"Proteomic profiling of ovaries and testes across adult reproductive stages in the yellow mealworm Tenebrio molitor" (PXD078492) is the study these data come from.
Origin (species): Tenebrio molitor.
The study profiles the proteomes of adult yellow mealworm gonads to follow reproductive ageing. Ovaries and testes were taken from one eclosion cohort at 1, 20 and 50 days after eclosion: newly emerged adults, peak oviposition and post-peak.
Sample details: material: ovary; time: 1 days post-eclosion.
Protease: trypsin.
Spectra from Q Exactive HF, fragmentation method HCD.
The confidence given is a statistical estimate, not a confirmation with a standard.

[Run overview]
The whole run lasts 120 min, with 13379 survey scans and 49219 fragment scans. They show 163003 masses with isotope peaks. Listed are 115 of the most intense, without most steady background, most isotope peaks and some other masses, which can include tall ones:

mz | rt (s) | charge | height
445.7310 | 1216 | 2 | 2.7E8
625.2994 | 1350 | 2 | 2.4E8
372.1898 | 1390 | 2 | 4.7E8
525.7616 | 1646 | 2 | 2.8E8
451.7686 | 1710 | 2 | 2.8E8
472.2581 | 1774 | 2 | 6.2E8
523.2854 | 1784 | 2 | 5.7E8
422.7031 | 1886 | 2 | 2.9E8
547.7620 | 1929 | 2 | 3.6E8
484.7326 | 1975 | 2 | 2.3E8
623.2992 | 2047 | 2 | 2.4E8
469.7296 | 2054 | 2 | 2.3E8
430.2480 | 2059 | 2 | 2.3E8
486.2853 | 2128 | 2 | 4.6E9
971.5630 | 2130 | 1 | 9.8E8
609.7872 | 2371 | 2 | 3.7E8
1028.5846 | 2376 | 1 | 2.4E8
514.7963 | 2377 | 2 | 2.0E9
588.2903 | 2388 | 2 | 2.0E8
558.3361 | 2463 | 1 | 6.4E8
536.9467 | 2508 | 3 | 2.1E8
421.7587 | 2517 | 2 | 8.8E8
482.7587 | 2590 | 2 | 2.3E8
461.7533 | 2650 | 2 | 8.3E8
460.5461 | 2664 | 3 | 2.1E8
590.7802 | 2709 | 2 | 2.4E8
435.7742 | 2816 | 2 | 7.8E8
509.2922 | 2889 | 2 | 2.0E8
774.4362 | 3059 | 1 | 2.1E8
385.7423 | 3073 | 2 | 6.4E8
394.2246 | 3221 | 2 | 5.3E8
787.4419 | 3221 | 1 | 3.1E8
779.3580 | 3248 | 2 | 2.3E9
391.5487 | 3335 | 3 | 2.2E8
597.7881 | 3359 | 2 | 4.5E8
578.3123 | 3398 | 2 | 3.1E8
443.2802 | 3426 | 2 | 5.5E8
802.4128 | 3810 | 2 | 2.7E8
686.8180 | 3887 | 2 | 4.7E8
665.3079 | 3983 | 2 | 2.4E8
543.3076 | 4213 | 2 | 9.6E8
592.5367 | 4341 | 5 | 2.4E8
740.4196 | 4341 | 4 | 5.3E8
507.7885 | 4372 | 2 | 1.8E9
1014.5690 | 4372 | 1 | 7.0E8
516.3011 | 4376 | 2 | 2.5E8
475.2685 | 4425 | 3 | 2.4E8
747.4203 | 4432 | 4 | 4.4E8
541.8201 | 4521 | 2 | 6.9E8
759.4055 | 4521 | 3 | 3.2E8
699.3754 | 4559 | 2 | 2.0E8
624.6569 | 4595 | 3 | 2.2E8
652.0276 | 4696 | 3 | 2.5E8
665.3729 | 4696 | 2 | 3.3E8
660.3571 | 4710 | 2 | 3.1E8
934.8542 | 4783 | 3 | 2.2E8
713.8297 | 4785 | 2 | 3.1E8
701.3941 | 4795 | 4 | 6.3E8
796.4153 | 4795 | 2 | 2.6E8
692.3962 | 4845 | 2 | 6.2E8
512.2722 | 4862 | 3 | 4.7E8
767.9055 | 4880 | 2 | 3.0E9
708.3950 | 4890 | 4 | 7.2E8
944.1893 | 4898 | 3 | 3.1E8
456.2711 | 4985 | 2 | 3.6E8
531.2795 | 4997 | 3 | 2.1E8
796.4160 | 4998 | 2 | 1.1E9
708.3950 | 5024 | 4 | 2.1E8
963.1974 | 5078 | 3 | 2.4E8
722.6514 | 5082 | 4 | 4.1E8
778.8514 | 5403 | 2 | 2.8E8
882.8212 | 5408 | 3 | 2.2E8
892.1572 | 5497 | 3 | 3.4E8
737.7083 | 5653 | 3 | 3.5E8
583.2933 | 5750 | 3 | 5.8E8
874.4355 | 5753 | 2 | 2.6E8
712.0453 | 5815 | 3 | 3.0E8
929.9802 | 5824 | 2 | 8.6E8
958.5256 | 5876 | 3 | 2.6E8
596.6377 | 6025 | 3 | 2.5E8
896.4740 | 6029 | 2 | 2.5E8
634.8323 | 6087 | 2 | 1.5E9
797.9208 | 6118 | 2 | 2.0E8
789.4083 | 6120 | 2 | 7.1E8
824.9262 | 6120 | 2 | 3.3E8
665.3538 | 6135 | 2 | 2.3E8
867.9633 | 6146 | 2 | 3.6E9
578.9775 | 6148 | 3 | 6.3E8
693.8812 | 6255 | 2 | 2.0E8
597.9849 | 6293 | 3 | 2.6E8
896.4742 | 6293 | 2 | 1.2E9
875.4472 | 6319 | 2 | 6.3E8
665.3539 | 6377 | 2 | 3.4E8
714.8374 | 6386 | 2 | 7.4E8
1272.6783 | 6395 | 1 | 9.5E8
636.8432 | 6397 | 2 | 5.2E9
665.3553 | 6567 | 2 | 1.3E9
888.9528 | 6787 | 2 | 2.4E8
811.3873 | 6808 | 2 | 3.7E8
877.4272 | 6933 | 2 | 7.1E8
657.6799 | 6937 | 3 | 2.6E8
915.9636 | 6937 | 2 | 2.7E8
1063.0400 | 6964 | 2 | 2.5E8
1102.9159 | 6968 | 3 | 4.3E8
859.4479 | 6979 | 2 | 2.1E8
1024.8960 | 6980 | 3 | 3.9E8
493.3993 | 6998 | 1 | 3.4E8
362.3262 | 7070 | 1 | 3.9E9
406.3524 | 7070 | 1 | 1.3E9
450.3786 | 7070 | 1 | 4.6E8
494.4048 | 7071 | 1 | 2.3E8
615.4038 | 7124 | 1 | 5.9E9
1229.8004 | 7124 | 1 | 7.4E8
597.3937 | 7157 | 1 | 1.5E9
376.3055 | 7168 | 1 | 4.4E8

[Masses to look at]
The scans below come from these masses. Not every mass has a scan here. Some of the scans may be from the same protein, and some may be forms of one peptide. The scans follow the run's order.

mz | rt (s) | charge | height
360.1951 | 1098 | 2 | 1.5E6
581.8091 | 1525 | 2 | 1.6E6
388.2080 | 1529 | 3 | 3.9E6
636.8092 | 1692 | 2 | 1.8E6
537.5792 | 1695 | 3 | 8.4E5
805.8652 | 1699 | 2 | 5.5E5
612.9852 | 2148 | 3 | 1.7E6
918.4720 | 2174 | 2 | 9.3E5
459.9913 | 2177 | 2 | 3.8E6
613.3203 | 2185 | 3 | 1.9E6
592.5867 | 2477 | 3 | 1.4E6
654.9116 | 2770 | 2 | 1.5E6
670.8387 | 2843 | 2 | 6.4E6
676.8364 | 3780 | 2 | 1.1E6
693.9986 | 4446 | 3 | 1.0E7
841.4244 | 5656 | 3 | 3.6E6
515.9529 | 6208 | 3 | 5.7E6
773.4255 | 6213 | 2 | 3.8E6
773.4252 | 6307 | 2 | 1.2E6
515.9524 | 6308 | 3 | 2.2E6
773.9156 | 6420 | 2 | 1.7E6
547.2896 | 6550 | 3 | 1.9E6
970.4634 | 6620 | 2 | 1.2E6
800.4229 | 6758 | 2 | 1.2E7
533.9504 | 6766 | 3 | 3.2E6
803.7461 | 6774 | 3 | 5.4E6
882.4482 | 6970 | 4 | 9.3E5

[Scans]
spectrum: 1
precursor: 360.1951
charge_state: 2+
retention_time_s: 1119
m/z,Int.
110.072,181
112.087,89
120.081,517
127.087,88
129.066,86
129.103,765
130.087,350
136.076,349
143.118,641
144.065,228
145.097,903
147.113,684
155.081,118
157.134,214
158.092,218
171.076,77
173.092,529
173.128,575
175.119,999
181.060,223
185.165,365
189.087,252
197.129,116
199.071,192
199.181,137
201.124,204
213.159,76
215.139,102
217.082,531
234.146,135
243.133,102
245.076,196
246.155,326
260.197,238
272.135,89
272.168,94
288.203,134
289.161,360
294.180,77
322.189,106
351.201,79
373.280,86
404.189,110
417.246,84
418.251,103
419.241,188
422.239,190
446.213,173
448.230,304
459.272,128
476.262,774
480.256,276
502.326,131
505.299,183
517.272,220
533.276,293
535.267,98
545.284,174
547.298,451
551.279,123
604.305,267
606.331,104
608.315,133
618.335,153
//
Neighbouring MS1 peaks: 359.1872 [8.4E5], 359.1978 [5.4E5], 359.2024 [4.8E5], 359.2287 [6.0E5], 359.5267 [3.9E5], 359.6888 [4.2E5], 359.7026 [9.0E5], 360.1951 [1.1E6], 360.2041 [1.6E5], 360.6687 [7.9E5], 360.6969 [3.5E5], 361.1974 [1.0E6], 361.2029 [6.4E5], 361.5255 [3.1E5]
Candidate sequences:
  TAAMVAR, 65%
Labelled peaks: {"immonium R-NH3": 112.087, "a2+": 145.097, "b2-H2O+": 155.081, "y1-NH3+": 158.092, "b2+": 173.092, "y1+": 175.119, "y2+": 246.155, "y4+": 476.262, "b6+": 545.284, "y5+": 547.298, "y6+": 618.335}

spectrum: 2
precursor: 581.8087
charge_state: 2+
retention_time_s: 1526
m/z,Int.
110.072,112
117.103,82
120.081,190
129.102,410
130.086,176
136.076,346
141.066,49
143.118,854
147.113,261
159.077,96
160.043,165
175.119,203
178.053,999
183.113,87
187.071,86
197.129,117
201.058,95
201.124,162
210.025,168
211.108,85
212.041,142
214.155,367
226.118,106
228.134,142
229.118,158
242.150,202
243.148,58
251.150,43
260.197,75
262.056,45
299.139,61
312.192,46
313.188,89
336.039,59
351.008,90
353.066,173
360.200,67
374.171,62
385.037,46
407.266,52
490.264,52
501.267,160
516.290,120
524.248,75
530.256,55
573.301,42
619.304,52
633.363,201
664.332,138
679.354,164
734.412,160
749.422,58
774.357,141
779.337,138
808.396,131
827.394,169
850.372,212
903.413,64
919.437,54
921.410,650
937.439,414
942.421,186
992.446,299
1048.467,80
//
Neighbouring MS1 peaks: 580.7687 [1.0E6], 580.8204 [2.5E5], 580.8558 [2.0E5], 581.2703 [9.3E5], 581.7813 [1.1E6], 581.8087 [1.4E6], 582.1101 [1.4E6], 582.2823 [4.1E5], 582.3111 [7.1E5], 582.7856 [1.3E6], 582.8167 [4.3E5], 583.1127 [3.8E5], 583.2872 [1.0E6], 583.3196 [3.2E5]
Candidate sequences:
  GENKTPEFIK, 90%
Labelled peaks: {"immonium F": 120.081, "y1-H2O+": 129.102, "y1-NH3+": 130.086, "y1+": 147.113, "a2+": 159.077, "b2+": 187.071, "y2+": 260.197, "y3+": 407.266, "b5+": 530.256, "precursor-NH3++": 573.301, "y5+": 633.363, "y6+": 734.412, "b8+": 903.413}

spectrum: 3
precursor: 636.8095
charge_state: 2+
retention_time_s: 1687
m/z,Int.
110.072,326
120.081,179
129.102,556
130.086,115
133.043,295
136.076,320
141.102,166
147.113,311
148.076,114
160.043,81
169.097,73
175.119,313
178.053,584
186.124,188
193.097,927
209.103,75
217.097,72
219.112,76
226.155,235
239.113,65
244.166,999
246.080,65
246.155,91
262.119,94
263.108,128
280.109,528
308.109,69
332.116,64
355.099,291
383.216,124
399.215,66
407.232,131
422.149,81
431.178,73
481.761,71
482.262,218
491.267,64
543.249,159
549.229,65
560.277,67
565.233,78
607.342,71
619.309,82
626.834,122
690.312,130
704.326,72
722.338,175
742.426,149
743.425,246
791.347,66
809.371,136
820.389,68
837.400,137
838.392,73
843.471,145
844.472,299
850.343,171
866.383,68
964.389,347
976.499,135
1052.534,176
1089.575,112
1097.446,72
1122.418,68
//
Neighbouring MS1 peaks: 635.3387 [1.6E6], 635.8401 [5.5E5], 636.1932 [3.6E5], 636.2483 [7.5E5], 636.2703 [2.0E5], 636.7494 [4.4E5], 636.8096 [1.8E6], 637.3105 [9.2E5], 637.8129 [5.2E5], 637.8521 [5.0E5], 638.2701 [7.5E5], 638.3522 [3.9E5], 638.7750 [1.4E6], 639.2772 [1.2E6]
Candidate sequences:
  (+57.02)-YSKDDSLYPK, 90%
Labelled peaks: {"y1-H2O+": 129.102, "y1-NH3+": 130.086, "immonium Y": 136.076, "y1+": 147.113, "a1+": 193.097, "y2-H2O+": 226.155, "y2+": 244.166, "y3+": 407.232, "internal DDSL": 431.178, "y5+": 607.342, "y7+": 837.400, "a7+": 838.392, "b7+": 866.383, "y9+": 1052.534}

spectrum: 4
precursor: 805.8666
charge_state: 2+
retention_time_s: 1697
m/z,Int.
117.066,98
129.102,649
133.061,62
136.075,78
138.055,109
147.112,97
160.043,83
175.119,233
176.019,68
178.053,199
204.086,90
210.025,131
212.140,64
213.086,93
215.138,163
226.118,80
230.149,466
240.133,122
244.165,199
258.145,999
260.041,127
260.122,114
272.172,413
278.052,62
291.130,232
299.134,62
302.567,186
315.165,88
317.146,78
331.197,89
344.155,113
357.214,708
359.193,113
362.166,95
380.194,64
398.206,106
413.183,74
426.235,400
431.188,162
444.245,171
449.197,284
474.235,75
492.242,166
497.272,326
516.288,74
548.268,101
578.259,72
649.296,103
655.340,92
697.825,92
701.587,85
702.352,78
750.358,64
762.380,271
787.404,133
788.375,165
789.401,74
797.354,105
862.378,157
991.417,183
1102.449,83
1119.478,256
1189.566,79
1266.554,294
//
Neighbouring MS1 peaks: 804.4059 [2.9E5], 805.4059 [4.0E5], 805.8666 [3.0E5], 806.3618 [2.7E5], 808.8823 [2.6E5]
Candidate sequences:
  TDKFQEC(+57.02)GEGNGLR, 99%
Labelled peaks: {"y1+": 175.119, "b4-H2O+": 474.235, "b4+": 492.242, "y5+": 516.288, "y12++": 697.825, "y7+": 702.352, "precursor-NH3++": 797.354, "y8+": 862.378, "y9+": 991.417, "y10-NH3+": 1102.449, "y10+": 1119.478, "y11+": 1266.554}

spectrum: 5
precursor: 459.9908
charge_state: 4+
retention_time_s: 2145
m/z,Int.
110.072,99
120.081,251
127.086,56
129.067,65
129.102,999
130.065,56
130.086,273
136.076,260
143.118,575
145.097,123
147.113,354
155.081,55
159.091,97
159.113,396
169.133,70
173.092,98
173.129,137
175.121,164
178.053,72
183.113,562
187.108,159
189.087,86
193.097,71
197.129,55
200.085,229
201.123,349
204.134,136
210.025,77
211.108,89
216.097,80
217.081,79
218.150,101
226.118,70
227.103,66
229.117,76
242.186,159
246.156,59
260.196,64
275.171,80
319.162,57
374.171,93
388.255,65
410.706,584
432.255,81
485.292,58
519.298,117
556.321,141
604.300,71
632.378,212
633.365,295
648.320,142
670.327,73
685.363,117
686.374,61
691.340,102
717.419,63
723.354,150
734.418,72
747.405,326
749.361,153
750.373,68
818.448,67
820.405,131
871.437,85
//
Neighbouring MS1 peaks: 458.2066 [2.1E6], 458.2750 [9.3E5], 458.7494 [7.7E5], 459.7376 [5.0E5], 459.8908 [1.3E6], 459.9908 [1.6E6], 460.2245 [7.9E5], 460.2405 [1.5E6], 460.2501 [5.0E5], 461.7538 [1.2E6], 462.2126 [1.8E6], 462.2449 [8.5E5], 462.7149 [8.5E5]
Candidate sequences:
  EVDTTKGENKTPEFIK via the M+1 peak, 90%
Labelled peaks: {"immonium F": 120.081, "y1-H2O+": 129.102, "y1-NH3+": 130.086, "y1+": 147.113, "a2+": 201.123, "y3++": 204.134, "b2-H2O+": 211.108, "b2+": 229.117, "y2-H2O+": 242.186, "y2+": 260.196, "y5+": 633.365, "y6+": 734.418}

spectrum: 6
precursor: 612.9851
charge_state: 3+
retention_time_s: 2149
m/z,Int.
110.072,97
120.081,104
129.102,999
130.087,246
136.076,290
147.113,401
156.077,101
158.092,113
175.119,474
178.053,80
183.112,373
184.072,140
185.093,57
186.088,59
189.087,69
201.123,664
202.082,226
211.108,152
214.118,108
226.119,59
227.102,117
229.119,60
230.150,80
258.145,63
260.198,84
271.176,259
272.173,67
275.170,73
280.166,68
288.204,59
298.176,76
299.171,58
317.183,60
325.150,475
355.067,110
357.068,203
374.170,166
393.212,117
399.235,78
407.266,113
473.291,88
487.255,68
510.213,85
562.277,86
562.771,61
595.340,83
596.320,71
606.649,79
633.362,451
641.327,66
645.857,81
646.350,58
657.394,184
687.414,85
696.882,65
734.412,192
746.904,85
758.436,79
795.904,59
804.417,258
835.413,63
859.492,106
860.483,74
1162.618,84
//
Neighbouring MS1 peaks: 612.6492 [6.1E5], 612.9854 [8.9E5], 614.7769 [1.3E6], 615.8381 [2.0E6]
Candidate sequences:
  EVDTTKGENKTPEFIK via the M+1 peak, 99%
Labelled peaks: {"immonium F": 120.081, "y1-H2O+": 129.102, "y1-NH3+": 130.087, "y1+": 147.113, "a2+": 201.123, "b2-H2O+": 211.108, "b2+": 229.119, "y2+": 260.198, "y5++": 317.183, "internal PEF": 374.170, "y3+": 407.266, "internal PEFI": 487.255, "precursor-H2O+++": 606.649, "y5+": 633.362, "y11++": 645.857, "y6+": 734.412, "y13++": 746.904, "y14-NH3++": 795.904, "y14++": 804.417, "y10+": 1162.618}

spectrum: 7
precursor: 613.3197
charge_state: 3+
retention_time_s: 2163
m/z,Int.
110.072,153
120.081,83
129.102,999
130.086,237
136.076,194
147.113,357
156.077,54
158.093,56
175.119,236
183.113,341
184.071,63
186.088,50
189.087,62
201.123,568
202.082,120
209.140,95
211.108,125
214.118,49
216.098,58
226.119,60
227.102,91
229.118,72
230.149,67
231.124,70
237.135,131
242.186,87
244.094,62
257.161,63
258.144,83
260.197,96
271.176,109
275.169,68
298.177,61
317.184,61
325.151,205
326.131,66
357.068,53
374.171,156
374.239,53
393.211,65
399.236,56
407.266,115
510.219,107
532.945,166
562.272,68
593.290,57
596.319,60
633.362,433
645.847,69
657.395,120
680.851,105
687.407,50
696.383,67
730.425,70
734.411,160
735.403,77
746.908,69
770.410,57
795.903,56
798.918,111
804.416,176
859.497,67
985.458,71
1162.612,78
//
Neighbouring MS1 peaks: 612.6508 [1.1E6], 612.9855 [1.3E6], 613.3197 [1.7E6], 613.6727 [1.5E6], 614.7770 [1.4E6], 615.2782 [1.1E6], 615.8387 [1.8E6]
Candidate sequences:
  EVDTTKGENKTPEFIK via the M+2 peak, 99%
Labelled peaks: {"immonium F": 120.081, "y1-H2O+": 129.102, "y1-NH3+": 130.086, "y1+": 147.113, "a2+": 201.123, "b2-H2O+": 211.108, "b2+": 229.118, "y2-H2O+": 242.186, "y2+": 260.197, "y5++": 317.184, "internal PEF": 374.171, "y3+": 407.266, "b11-H2O++": 593.290, "y5+": 633.362, "y12++": 696.383, "y6+": 734.411, "y13++": 746.908, "y14-NH3++": 795.903, "y14++": 804.416, "y10+": 1162.612}

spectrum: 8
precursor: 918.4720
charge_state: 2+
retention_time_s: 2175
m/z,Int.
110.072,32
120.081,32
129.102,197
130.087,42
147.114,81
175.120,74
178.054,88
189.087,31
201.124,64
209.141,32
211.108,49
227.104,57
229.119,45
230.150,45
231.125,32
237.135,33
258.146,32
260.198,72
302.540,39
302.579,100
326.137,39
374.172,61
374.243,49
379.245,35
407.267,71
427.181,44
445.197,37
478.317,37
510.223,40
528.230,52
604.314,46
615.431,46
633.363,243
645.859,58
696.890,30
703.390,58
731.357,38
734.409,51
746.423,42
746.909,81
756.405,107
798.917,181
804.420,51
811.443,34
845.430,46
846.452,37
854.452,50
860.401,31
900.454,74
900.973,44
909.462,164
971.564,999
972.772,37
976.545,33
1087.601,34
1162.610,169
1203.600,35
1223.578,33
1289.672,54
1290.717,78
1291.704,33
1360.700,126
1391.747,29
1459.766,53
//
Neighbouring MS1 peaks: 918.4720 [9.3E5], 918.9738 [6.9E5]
Against scan 2, this peptide measures about 673.33 Da heavier. Recurring here: scan 2's y1+, y2+, y3+, y5+ and y6+. Moved by the same mass: that scan's b2+ to 860.401 (b8+ here), b5+ to 1203.600 (b11+ here).
Candidate sequences:
  EVDTTKGENKTPEFIK, 99%
Labelled peaks: {"immonium F": 120.081, "y1-H2O+": 129.102, "y1-NH3+": 130.087, "y1+": 147.114, "a2+": 201.124, "b2-H2O+": 211.108, "b2+": 229.119, "y2+": 260.198, "b3-H2O+": 326.137, "internal PEF": 374.172, "y3+": 407.267, "b4-H2O+": 427.181, "b4+": 445.197, "b5-H2O+": 528.230, "y5+": 633.363, "y11++": 645.859, "b7+": 731.357, "y6+": 734.409, "y13++": 746.909, "y14++": 804.420, "b15++": 845.430, "b8+": 860.401, "precursor-H2O++": 909.462, "y8+": 976.545, "y10+": 1162.610, "b11+": 1203.600, "y11+": 1290.717, "y12+": 1391.747}

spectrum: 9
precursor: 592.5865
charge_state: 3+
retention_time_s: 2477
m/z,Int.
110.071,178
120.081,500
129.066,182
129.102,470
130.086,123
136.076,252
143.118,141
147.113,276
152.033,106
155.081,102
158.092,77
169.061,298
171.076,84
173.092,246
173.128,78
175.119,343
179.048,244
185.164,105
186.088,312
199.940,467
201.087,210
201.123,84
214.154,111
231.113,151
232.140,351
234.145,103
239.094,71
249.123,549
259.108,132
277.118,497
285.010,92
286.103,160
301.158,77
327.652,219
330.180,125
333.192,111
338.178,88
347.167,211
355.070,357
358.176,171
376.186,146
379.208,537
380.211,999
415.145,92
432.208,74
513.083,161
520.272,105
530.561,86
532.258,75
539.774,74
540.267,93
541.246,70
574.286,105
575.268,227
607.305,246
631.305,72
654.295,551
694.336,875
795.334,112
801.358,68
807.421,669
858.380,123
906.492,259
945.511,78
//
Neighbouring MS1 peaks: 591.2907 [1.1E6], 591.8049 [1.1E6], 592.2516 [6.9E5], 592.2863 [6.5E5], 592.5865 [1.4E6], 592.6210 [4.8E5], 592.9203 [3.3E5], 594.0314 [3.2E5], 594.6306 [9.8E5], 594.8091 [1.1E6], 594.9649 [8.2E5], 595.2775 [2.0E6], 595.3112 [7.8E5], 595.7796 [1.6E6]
Candidate sequences: unassigned
Seems to contain ions of: EFVLSSSNTAK (2+), giving y1+ 147.113, b2+ 277.118, b3+ 376.186, y5+ 520.272, y6+ 607.305, y7+ 694.336, y8+ 807.421, y9+ 906.492

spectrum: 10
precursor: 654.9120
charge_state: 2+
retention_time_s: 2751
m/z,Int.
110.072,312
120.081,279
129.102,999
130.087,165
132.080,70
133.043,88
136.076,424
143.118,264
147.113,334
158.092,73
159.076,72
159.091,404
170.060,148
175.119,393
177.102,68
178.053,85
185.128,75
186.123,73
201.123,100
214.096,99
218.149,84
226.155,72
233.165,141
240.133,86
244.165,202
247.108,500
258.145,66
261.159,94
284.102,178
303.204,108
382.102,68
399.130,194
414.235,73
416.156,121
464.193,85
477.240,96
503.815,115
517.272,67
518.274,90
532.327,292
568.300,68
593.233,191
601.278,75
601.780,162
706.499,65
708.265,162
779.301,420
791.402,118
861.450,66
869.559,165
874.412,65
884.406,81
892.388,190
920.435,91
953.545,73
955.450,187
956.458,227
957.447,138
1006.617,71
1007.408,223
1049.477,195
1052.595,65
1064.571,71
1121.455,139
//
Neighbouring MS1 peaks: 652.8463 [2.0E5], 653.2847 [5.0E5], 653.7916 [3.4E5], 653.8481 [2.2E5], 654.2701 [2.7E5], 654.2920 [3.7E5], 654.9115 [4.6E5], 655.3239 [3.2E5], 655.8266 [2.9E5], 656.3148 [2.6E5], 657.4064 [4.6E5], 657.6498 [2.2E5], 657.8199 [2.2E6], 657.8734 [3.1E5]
Candidate sequences:
  ILRPIIYHGVK, 98%
Labelled peaks: {"immonium H": 110.072, "y1-H2O+": 129.102, "y1-NH3+": 130.087, "immonium Y": 136.076, "y1+": 147.113, "y3+": 303.204, "b8++": 503.815, "b9++": 532.327, "b6+": 706.499, "b7+": 869.559, "b8+": 1006.617}
Likely co-fragmented peptide: WNDIADEC(+57.02)ER (2+), giving y1+ 175.119, b3+ 416.156, y3+ 464.193, y4+ 593.233, y5+ 708.265, y6+ 779.301, y7+ 892.388, y8+ 1007.408, y9+ 1121.455

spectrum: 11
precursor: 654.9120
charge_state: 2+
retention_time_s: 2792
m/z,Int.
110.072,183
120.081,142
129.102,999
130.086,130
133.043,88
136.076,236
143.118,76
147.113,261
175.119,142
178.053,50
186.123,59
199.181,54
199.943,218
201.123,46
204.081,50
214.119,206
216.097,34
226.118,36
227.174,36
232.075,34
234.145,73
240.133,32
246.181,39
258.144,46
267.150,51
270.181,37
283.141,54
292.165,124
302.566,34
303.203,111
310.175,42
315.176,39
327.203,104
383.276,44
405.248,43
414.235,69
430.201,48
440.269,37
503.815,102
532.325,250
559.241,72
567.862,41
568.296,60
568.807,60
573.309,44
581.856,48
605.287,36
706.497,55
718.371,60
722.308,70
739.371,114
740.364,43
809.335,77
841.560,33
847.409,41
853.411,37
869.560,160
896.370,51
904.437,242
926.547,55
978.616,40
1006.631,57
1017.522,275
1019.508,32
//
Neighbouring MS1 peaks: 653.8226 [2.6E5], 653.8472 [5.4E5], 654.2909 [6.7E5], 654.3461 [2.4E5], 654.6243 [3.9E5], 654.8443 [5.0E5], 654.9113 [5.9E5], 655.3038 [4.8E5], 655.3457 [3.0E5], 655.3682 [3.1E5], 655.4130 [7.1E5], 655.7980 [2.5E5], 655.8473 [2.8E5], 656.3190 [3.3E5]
The same precursor as scan 10. Recurring here: scan 10's b6+, b7+, b8++, b9++, y1+ and y3+.
Candidate sequences:
  ILRPIIYHGVK, 99%
Labelled peaks: {"immonium H": 110.072, "y1-H2O+": 129.102, "y1-NH3+": 130.086, "immonium Y": 136.076, "y1+": 147.113, "a2+": 199.181, "b2+": 227.174, "y2+": 246.181, "y3+": 303.203, "b3+": 383.276, "b8++": 503.815, "b9++": 532.325, "b10++": 581.856, "b6+": 706.497, "a7+": 841.560, "b7+": 869.560, "y8+": 926.547}

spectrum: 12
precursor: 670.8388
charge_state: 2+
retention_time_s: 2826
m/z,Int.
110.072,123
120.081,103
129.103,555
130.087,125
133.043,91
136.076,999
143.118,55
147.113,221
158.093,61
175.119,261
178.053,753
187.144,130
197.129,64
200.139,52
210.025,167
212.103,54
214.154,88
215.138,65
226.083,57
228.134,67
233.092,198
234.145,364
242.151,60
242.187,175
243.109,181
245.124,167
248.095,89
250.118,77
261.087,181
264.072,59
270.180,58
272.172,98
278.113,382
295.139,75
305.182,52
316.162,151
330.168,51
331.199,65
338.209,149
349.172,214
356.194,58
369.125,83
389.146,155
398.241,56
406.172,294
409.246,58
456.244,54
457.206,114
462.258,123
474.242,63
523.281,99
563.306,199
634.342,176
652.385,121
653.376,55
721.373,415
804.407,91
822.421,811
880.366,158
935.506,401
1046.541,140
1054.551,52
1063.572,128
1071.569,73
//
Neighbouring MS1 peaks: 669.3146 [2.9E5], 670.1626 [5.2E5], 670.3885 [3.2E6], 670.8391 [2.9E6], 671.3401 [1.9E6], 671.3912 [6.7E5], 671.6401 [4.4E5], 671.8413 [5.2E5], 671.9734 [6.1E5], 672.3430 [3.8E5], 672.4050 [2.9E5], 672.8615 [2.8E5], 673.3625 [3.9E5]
Candidate sequences:
  YNQLTSATLDSK, 99%
Labelled peaks: {"y1-H2O+": 129.103, "y1-NH3+": 130.087, "immonium Y": 136.076, "y1+": 147.113, "internal LT-CO": 187.144, "internal LT-H2O": 197.129, "internal QL-CO": 214.154, "internal LT": 215.138, "y2+": 234.145, "internal QL": 242.151, "internal NQ": 243.109, "a2+": 250.118, "b2-NH3+": 261.087, "b2+": 278.113, "internal TLD": 330.168, "y3+": 349.172, "internal NQL": 356.194, "b3-NH3+": 389.146, "b3+": 406.172, "y4+": 462.258, "y10-H2O++": 523.281, "y5+": 563.306, "y6+": 634.342, "y7+": 721.373, "y8-H2O+": 804.407, "y8+": 822.421, "y9+": 935.506, "y10-NH3+": 1046.541, "y10+": 1063.572}

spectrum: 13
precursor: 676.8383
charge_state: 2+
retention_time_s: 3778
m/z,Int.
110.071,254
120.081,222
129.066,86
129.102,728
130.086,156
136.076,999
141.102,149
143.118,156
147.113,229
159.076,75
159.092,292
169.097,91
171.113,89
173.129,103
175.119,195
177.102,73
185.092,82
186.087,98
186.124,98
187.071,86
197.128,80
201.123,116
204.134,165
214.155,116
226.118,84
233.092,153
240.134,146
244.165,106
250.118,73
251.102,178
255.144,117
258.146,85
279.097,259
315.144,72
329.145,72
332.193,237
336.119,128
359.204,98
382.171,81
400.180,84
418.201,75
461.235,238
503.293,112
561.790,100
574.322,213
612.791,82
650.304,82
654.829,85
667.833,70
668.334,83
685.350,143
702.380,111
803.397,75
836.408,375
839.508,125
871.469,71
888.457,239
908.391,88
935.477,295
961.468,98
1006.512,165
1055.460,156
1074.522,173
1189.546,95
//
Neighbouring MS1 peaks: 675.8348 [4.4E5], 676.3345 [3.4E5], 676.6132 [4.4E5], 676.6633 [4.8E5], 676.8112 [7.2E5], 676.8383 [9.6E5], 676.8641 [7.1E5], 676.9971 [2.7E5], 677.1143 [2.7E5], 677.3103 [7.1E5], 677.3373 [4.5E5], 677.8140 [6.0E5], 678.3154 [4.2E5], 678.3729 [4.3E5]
Candidate sequences:
  SGTTAVC(+57.02)AFVSPR, 85%
Labelled peaks: {"immonium F": 120.081, "y1+": 175.119, "y2-NH3+": 255.144, "b4-H2O+": 329.145, "y3+": 359.204, "b5-H2O+": 400.180, "precursor-H2O++": 667.833, "precursor-H2O++ iso1": 668.334, "y7+": 836.408, "y8+": 935.477, "y9+": 1006.512}
Likely co-fragmented peptide: YDGEWQIEGAGK (2+), giving y1+ 147.113, y2+ 204.134, b2+ 279.097, y4+ 332.193, b3+ 336.119, y5+ 461.235, y6+ 574.322, y7+ 702.380, y8+ 888.457, y10+ 1074.522, y11+ 1189.546

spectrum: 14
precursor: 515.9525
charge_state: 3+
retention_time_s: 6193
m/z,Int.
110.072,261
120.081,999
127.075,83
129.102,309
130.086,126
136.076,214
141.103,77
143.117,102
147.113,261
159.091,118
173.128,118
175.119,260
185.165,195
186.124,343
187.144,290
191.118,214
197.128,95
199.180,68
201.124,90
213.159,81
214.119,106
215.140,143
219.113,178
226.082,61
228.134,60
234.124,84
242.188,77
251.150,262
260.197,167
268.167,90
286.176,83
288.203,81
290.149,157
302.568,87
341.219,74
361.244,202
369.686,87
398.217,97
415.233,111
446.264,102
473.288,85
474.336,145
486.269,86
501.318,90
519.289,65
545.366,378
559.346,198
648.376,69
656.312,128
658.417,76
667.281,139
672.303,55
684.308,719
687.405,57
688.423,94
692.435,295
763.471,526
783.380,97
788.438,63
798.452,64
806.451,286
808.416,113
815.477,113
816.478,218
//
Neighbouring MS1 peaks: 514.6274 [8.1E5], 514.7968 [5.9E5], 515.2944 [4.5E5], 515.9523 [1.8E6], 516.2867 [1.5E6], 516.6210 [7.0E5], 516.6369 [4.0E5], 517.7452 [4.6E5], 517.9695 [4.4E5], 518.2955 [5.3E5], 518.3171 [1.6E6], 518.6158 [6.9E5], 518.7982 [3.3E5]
Candidate sequences:
  LHFDNGVAFALTLK, 99%
Labelled peaks: {"immonium H": 110.072, "immonium F": 120.081, "y1-H2O+": 129.102, "y1-NH3+": 130.086, "y1+": 147.113, "internal LT-CO": 187.144, "internal AF-CO": 191.118, "internal LT-H2O": 197.128, "internal LT": 215.140, "internal AF": 219.113, "internal GVA": 228.134, "y2-H2O+": 242.188, "b2+": 251.150, "y2+": 260.197, "internal ALT-H2O": 268.167, "internal ALT": 286.176, "internal AFA": 290.149, "y3+": 361.244, "b3+": 398.217, "y5+": 545.366, "a6+": 656.312, "b6-NH3+": 667.281, "b6+": 684.308, "y6+": 692.435, "y7+": 763.471, "b7+": 783.380}

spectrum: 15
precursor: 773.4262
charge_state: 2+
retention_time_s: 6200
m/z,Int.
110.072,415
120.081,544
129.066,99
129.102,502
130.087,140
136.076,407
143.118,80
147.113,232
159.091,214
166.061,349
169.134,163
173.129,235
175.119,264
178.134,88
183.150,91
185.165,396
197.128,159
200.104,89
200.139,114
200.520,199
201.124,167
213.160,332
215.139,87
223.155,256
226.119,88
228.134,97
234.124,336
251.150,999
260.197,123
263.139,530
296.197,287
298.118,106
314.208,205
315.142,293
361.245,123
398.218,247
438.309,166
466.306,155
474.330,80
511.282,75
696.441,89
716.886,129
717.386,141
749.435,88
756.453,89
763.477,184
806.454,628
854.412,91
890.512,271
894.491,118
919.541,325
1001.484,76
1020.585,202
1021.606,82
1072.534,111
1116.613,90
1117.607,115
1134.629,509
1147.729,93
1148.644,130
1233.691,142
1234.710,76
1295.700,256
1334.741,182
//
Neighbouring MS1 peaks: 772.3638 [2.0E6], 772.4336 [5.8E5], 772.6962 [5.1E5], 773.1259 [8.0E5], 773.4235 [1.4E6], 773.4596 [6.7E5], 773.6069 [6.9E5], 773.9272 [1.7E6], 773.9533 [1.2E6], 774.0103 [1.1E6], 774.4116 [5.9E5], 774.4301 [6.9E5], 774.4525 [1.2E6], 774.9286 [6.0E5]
Same neutral mass as scan 14, in a different charge state and at about the same time. The peaks in common include that scan's b2+, b3+, y1+, y2+, y3+ and y7+.
Candidate sequences:
  LHFDNGVAFALTLK, 99%
Labelled peaks: {"immonium H": 110.072, "immonium F": 120.081, "y1-H2O+": 129.102, "y1-NH3+": 130.087, "y1+": 147.113, "a2+": 223.155, "internal GVA": 228.134, "b2+": 251.150, "y2+": 260.197, "y3+": 361.245, "b3+": 398.218, "y4+": 474.330, "y13++": 716.886, "y13++ iso1": 717.386, "y7+": 763.477, "b8+": 854.412, "b9+": 1001.484, "b10+": 1072.534, "y11+": 1148.644, "y12+": 1295.700}
Likely co-fragmented peptide: VITVNTIGTFNVIR (2+), giving y1+ 175.119, b2+ 213.160, b3+ 314.208, y6+ 749.435, y7+ 806.454, y8+ 919.541, y9+ 1020.585, y10+ 1134.629, y11+ 1233.691, y12+ 1334.741

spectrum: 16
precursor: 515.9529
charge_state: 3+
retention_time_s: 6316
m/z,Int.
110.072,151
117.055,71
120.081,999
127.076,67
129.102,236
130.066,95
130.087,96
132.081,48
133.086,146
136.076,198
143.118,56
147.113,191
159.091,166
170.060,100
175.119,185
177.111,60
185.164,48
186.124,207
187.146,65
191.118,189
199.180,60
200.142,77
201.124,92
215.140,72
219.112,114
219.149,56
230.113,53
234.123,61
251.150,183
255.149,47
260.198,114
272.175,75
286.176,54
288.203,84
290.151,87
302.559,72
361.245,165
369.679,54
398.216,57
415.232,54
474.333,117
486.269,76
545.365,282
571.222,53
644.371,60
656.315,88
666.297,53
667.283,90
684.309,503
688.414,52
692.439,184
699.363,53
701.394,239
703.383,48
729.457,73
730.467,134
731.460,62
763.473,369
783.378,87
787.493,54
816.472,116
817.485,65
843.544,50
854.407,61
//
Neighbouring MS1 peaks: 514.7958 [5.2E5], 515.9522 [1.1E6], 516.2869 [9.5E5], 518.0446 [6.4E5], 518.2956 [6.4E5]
The same neutral mass as scan 15, in a different charge state, but 2 min later. Recurring here: that scan's b2+, b3+, b8+, y1+, y2+, y3+, y4+ and y7+.
Candidate sequences:
  LHFDNGVAFALTLK, 99%
Labelled peaks: {"immonium H": 110.072, "immonium F": 120.081, "y1-H2O+": 129.102, "y1-NH3+": 130.087, "y1+": 147.113, "internal LT-CO": 187.146, "internal AF-CO": 191.118, "internal LT": 215.140, "internal AF": 219.112, "b2+": 251.150, "y2+": 260.198, "internal ALT": 286.176, "internal AFA": 290.151, "y3+": 361.245, "b3+": 398.216, "y4+": 474.333, "y5+": 545.365, "a6+": 656.315, "b6-H2O+": 666.297, "b6-NH3+": 667.283, "b6+": 684.309, "y6+": 692.439, "y7+": 763.473, "b7+": 783.378, "b8+": 854.407}

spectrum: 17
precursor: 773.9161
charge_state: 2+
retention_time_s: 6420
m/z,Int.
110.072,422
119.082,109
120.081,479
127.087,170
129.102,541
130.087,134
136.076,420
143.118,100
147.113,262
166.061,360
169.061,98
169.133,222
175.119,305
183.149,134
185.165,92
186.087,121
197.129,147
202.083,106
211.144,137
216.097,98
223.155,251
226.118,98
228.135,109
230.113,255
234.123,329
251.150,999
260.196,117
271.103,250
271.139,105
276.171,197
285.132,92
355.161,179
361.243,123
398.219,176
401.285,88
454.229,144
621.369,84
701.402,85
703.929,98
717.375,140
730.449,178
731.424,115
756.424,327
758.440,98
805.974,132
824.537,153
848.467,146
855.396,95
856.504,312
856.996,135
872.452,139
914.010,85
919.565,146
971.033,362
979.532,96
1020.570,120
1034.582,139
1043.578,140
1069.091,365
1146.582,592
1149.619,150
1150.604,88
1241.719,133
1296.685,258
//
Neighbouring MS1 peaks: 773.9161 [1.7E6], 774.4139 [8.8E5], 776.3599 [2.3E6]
Relative to scan 15, this peptide measures about 0.98 Da heavier. Recurring here: scan 15's b2+, b3+, y1+, y2+ and y3+. Shifted by that mass, divided by the ion's charge: that scan's b8+ to 855.396, y11+ to 1149.619, y12+ to 1296.685, y13++ to 717.375.
Candidate sequences:
  LHFDN(+0.98)GVAFALTLK, 98%
Labelled peaks: {"immonium H": 110.072, "immonium F": 120.081, "y1-H2O+": 129.102, "y1-NH3+": 130.087, "y1+": 147.113, "a2+": 223.155, "internal GVA": 228.135, "b2+": 251.150, "y2+": 260.196, "y3+": 361.243, "b3+": 398.219, "y13++": 717.375, "b8+": 855.396, "y9+": 919.565, "y10+": 1034.582, "y11+": 1149.619, "y12+": 1296.685}

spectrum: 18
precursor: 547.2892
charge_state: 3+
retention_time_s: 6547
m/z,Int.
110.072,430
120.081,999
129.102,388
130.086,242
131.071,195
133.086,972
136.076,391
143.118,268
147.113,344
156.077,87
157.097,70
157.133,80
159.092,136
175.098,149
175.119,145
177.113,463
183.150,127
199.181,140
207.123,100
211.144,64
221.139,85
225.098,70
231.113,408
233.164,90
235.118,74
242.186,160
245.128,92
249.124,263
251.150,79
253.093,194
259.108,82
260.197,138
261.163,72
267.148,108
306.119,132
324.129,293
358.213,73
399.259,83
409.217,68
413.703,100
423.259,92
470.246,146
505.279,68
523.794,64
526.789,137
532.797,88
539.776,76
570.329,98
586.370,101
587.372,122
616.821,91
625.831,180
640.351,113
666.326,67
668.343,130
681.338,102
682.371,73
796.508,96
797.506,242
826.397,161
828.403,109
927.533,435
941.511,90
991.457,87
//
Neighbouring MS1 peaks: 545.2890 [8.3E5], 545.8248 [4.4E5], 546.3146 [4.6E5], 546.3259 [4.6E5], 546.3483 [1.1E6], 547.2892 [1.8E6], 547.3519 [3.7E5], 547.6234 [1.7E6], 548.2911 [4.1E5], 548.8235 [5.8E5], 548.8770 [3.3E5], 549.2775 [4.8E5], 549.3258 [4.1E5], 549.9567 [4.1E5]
Candidate sequences:
  EFIADHPFIFYIK, 99%
Labelled peaks: {"immonium H": 110.072, "immonium F": 120.081, "y1-H2O+": 129.102, "y1-NH3+": 130.086, "immonium Y": 136.076, "y1+": 147.113, "y2-H2O+": 242.186, "a2+": 249.124, "b2-H2O+": 259.108, "y2+": 260.197, "internal ADH": 324.129, "internal PFI": 358.213, "y3+": 423.259, "internal PFIF": 505.279, "y8++": 532.797, "y4+": 570.329, "y10-H2O++": 616.821, "y10++": 625.831, "internal PFIFY": 668.343, "y11++": 682.371, "y7+": 927.533}

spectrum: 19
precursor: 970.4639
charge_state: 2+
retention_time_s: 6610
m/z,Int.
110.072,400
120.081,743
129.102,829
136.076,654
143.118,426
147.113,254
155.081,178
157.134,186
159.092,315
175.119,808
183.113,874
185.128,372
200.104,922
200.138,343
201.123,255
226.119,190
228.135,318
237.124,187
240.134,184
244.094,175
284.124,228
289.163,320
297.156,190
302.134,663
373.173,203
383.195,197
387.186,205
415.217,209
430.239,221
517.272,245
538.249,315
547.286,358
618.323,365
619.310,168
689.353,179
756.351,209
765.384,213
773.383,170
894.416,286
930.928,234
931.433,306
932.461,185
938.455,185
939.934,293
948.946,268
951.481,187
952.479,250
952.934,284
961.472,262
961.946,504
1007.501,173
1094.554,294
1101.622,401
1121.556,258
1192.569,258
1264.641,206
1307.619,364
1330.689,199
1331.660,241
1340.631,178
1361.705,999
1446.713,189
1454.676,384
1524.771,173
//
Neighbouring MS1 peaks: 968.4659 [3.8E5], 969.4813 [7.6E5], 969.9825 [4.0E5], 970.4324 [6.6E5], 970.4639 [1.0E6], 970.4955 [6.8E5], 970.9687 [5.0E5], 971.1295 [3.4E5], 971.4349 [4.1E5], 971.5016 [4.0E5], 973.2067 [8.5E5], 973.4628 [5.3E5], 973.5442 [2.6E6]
Candidate sequences:
  LASDVFDANLENIDFEK, 99%
Labelled peaks: {"immonium F": 120.081, "y1-H2O+": 129.102, "y1+": 147.113, "a2+": 157.134, "b2+": 185.128, "internal SDV-H2O": 284.124, "internal SDV": 302.134, "internal ASDV": 373.173, "b4+": 387.186, "y4+": 538.249, "y6+": 765.384, "y7+": 894.416, "precursor-H2O++": 961.472, "precursor-NH3++": 961.946, "y8+": 1007.501, "y9+": 1121.556, "y10+": 1192.569, "y11+": 1307.619, "y12+": 1454.676}

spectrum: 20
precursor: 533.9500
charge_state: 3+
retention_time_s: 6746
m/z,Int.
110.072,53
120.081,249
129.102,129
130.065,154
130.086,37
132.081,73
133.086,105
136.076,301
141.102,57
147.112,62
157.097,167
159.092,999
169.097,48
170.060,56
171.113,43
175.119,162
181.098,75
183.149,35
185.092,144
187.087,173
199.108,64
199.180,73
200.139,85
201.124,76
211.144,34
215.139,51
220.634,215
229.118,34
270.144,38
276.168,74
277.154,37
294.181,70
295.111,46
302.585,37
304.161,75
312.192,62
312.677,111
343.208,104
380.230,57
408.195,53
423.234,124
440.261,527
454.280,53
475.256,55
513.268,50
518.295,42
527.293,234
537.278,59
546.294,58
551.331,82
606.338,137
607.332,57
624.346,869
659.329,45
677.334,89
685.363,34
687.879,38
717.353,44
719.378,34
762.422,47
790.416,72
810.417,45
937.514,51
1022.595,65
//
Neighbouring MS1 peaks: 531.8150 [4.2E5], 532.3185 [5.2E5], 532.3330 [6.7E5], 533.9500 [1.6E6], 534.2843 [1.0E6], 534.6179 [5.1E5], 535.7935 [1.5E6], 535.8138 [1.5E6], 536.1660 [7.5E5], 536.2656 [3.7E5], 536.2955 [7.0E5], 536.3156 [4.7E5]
Candidate sequences:
  APTLYMLWPSPPAR, 99%
Labelled peaks: {"immonium Y": 136.076, "a2+": 141.102, "internal PS-CO": 157.097, "immonium W": 159.092, "b2+": 169.097, "internal PT-CO": 171.113, "y1+": 175.119, "internal PT-H2O": 181.098, "internal PS": 185.092, "internal PT": 199.108, "internal TL": 215.139, "y4++": 220.634, "b3+": 270.144, "internal LY": 277.154, "internal PTL-H2O": 294.181, "internal YM": 295.111, "y6-NH3++": 304.161, "internal PTL": 312.192, "y6++": 312.677, "y3+": 343.208, "internal LYM": 408.195, "y4-NH3+": 423.234, "y4+": 440.261, "internal PTLY": 475.256, "a5+": 518.295, "y5+": 527.293, "b5+": 546.294, "y6-H2O+": 606.338, "y6+": 624.346, "b6+": 677.334, "internal PTLYML": 719.378, "a7+": 762.422, "b7+": 790.416}

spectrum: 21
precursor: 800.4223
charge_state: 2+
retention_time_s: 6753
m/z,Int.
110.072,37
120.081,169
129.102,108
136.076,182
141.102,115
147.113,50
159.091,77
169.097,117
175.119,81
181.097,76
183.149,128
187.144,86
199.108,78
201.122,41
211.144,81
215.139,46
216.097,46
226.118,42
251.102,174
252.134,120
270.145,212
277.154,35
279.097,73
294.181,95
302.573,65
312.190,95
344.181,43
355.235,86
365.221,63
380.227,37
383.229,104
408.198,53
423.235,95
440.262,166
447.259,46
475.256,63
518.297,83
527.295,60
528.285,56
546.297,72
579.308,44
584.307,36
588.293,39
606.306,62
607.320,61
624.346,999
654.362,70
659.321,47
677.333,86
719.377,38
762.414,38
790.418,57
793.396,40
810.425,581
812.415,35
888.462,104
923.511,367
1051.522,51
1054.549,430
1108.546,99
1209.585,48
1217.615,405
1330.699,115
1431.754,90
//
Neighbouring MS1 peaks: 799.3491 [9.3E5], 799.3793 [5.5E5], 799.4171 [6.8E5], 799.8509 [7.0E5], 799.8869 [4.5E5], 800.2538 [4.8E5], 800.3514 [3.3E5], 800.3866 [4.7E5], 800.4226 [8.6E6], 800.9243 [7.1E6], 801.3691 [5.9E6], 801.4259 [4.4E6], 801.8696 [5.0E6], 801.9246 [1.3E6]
The same neutral mass as scan 20, in a different charge state and at about the same time. The peaks in common include that scan's b3+, b5+, b6+, b7+, y1+, y4+, y5+ and y6+.
Candidate sequences:
  APTLYMLWPSPPAR, 99%
Labelled peaks: {"immonium Y": 136.076, "a2+": 141.102, "immonium W": 159.091, "b2+": 169.097, "y1+": 175.119, "internal PT-H2O": 181.097, "internal TL-CO": 187.144, "internal PT": 199.108, "internal TL": 215.139, "b3-H2O+": 252.134, "b3+": 270.145, "internal LY": 277.154, "internal PTL-H2O": 294.181, "internal PTL": 312.190, "a4+": 355.235, "b4-H2O+": 365.221, "b4+": 383.229, "internal LYM": 408.198, "y4-NH3+": 423.235, "y4+": 440.262, "internal PTLY": 475.256, "a5+": 518.297, "y5+": 527.295, "b5-H2O+": 528.285, "b5+": 546.297, "y6-NH3+": 607.320, "y6+": 624.346, "b6-H2O+": 659.321, "b6+": 677.333, "internal PTLYML": 719.377, "b7+": 790.418, "y7-NH3+": 793.396, "y7+": 810.425, "y8+": 923.511, "y9+": 1054.549, "y10+": 1217.615, "y11+": 1330.699, "y12+": 1431.754}
Likely co-fragmented peptide: DYNTGYSFGFGFVK (2+), giving y1+ 147.113, b2+ 279.097, y6+ 654.362, y8+ 888.462, y9+ 1051.522, y10+ 1108.546

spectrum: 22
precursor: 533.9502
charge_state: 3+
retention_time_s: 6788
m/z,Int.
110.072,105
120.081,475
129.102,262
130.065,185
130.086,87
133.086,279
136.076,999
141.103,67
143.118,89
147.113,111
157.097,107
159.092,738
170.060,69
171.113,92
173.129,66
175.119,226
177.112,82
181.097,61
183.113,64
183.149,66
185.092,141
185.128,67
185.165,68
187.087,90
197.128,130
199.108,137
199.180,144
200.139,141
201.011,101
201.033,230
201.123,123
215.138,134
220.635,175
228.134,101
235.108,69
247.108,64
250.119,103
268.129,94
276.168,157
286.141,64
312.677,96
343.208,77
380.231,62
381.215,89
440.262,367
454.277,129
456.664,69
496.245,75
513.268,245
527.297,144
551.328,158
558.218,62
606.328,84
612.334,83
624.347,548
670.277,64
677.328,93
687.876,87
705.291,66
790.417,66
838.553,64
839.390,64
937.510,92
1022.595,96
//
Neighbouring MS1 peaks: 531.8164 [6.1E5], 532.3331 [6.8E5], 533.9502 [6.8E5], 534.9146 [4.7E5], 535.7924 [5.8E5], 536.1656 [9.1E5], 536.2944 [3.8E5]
Same precursor as scan 20. The peaks in common include that scan's b7+, y1+, y3+, y4+, y4++, y5+, y6+ and y6++.
Candidate sequences:
  APTLYMLWPSPPAR, 99%
Labelled peaks: {"immonium Y": 136.076, "a2+": 141.103, "immonium W": 159.092, "y1+": 175.119, "y4++": 220.635, "y6++": 312.677, "y3+": 343.208, "y4+": 440.262, "y5+": 527.297, "y6+": 624.347, "b6+": 677.328, "b7+": 790.417}

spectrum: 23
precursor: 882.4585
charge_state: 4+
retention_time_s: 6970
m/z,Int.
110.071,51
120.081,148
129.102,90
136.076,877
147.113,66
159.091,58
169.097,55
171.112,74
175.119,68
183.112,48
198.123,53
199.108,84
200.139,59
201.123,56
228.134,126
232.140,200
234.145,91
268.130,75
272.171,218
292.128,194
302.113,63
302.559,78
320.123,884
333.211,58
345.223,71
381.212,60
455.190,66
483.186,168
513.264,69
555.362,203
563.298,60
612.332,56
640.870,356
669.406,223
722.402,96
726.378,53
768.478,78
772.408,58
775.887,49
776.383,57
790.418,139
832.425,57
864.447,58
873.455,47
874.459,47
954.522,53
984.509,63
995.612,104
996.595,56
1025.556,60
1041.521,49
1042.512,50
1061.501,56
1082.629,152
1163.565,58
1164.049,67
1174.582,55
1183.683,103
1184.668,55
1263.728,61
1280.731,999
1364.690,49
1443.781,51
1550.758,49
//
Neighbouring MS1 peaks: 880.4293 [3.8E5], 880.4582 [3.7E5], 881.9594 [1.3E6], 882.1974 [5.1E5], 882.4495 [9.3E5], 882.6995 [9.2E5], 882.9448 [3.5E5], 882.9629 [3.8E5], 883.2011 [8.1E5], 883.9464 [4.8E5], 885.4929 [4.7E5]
Candidate sequences:
  INPQHTVPTLVDEDGFVLWDSHAIMTYLVSK via the M+1 peak, 90%
Labelled peaks: {"immonium H": 110.071, "immonium F": 120.081, "y1-H2O+": 129.102, "immonium Y": 136.076, "y1+": 147.113, "immonium W": 159.091, "a2+": 200.139, "b2+": 228.134, "y2+": 234.145, "internal DGF": 320.123, "y3+": 333.211, "b7-H2O+": 772.408, "y13++": 775.887, "y13++ iso1": 776.383, "b7+": 790.418, "y14++": 832.425, "y15-NH3++": 873.455, "y8+": 954.522, "y9+": 1025.556, "y18++": 1041.521, "y20++": 1163.565, "y12+": 1364.690, "y13+": 1550.758}

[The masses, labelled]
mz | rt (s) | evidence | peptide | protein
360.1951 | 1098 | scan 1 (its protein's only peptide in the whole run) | TAAMVAR (uncertain) | CCHC-type domain-containing protein (A0A8J6HP29), if the peptide is right (rests on one peptide)
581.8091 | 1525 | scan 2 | GENKTPEFIK | GSTe3
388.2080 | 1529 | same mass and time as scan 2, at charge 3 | GENKTPEFIK | GSTe3
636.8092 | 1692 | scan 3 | (+57.02)-YSKDDSLYPK | GSTe3
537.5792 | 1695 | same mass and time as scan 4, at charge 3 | TDKFQEC(+57.02)GEGNGLR | PPM-type phosphatase domain-containing protein (A0A8J6HPX2)
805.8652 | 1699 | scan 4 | TDKFQEC(+57.02)GEGNGLR | PPM-type phosphatase domain-containing protein (A0A8J6HPX2)
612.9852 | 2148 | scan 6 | EVDTTKGENKTPEFIK via the M+1 peak | GSTe3
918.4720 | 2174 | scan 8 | EVDTTKGENKTPEFIK | GSTe3
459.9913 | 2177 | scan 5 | EVDTTKGENKTPEFIK via the M+1 peak | GSTe3
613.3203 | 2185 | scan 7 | EVDTTKGENKTPEFIK via the M+2 peak | GSTe3
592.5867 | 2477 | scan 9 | unknown | -
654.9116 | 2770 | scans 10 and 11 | ILRPIIYHGVK | GSTe3
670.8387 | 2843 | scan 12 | YNQLTSATLDSK | Small ribosomal subunit protein uS13 (A0A8J6L934)
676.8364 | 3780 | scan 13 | SGTTAVC(+57.02)AFVSPR | PPM-type phosphatase domain-containing protein (A0A8J6HPX2)
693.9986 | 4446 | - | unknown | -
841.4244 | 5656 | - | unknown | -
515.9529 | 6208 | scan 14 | LHFDNGVAFALTLK | GSTe3
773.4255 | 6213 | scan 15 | LHFDNGVAFALTLK | GSTe3
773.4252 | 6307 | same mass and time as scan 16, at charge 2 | LHFDNGVAFALTLK | GSTe3
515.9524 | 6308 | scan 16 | LHFDNGVAFALTLK | GSTe3
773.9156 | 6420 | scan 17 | LHFDN(+0.98)GVAFALTLK | GSTe3
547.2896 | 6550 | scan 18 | EFIADHPFIFYIK | Serpin domain-containing protein (A0A8J6H853)
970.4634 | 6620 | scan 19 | LASDVFDANLENIDFEK | Serpin domain-containing protein (A0A8J6H853)
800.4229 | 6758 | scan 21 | APTLYMLWPSPPAR | GSTe3
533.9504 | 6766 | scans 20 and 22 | APTLYMLWPSPPAR | GSTe3
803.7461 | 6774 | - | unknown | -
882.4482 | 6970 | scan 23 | INPQHTVPTLVDEDGFVLWDSHAIMTYLVSK via the M+1 peak | a variant or close relative of GSTe3

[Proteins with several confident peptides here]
- Scans 2, 3, 5, 6, 7, 8, 10, 11, 14, 15, 16, 17, 20, 21, 22 and 23: 7 peptides of Glutathione S-transferase epsilon (GSTe3, A0A077CUU7) or of its close relatives.
- Scans 4 and 13: 2 peptides of PPM-type phosphatase domain-containing protein (GEV33_005303, A0A8J6HPX2). These scans cover residues 10-23 and 117-129 of its 374 residues.
- Scans 18 and 19: 2 peptides of Serpin domain-containing protein (GEV33_013656, A0A8J6H853). These scans cover residues 1256-1272 and 1496-1508 of its 1524 residues.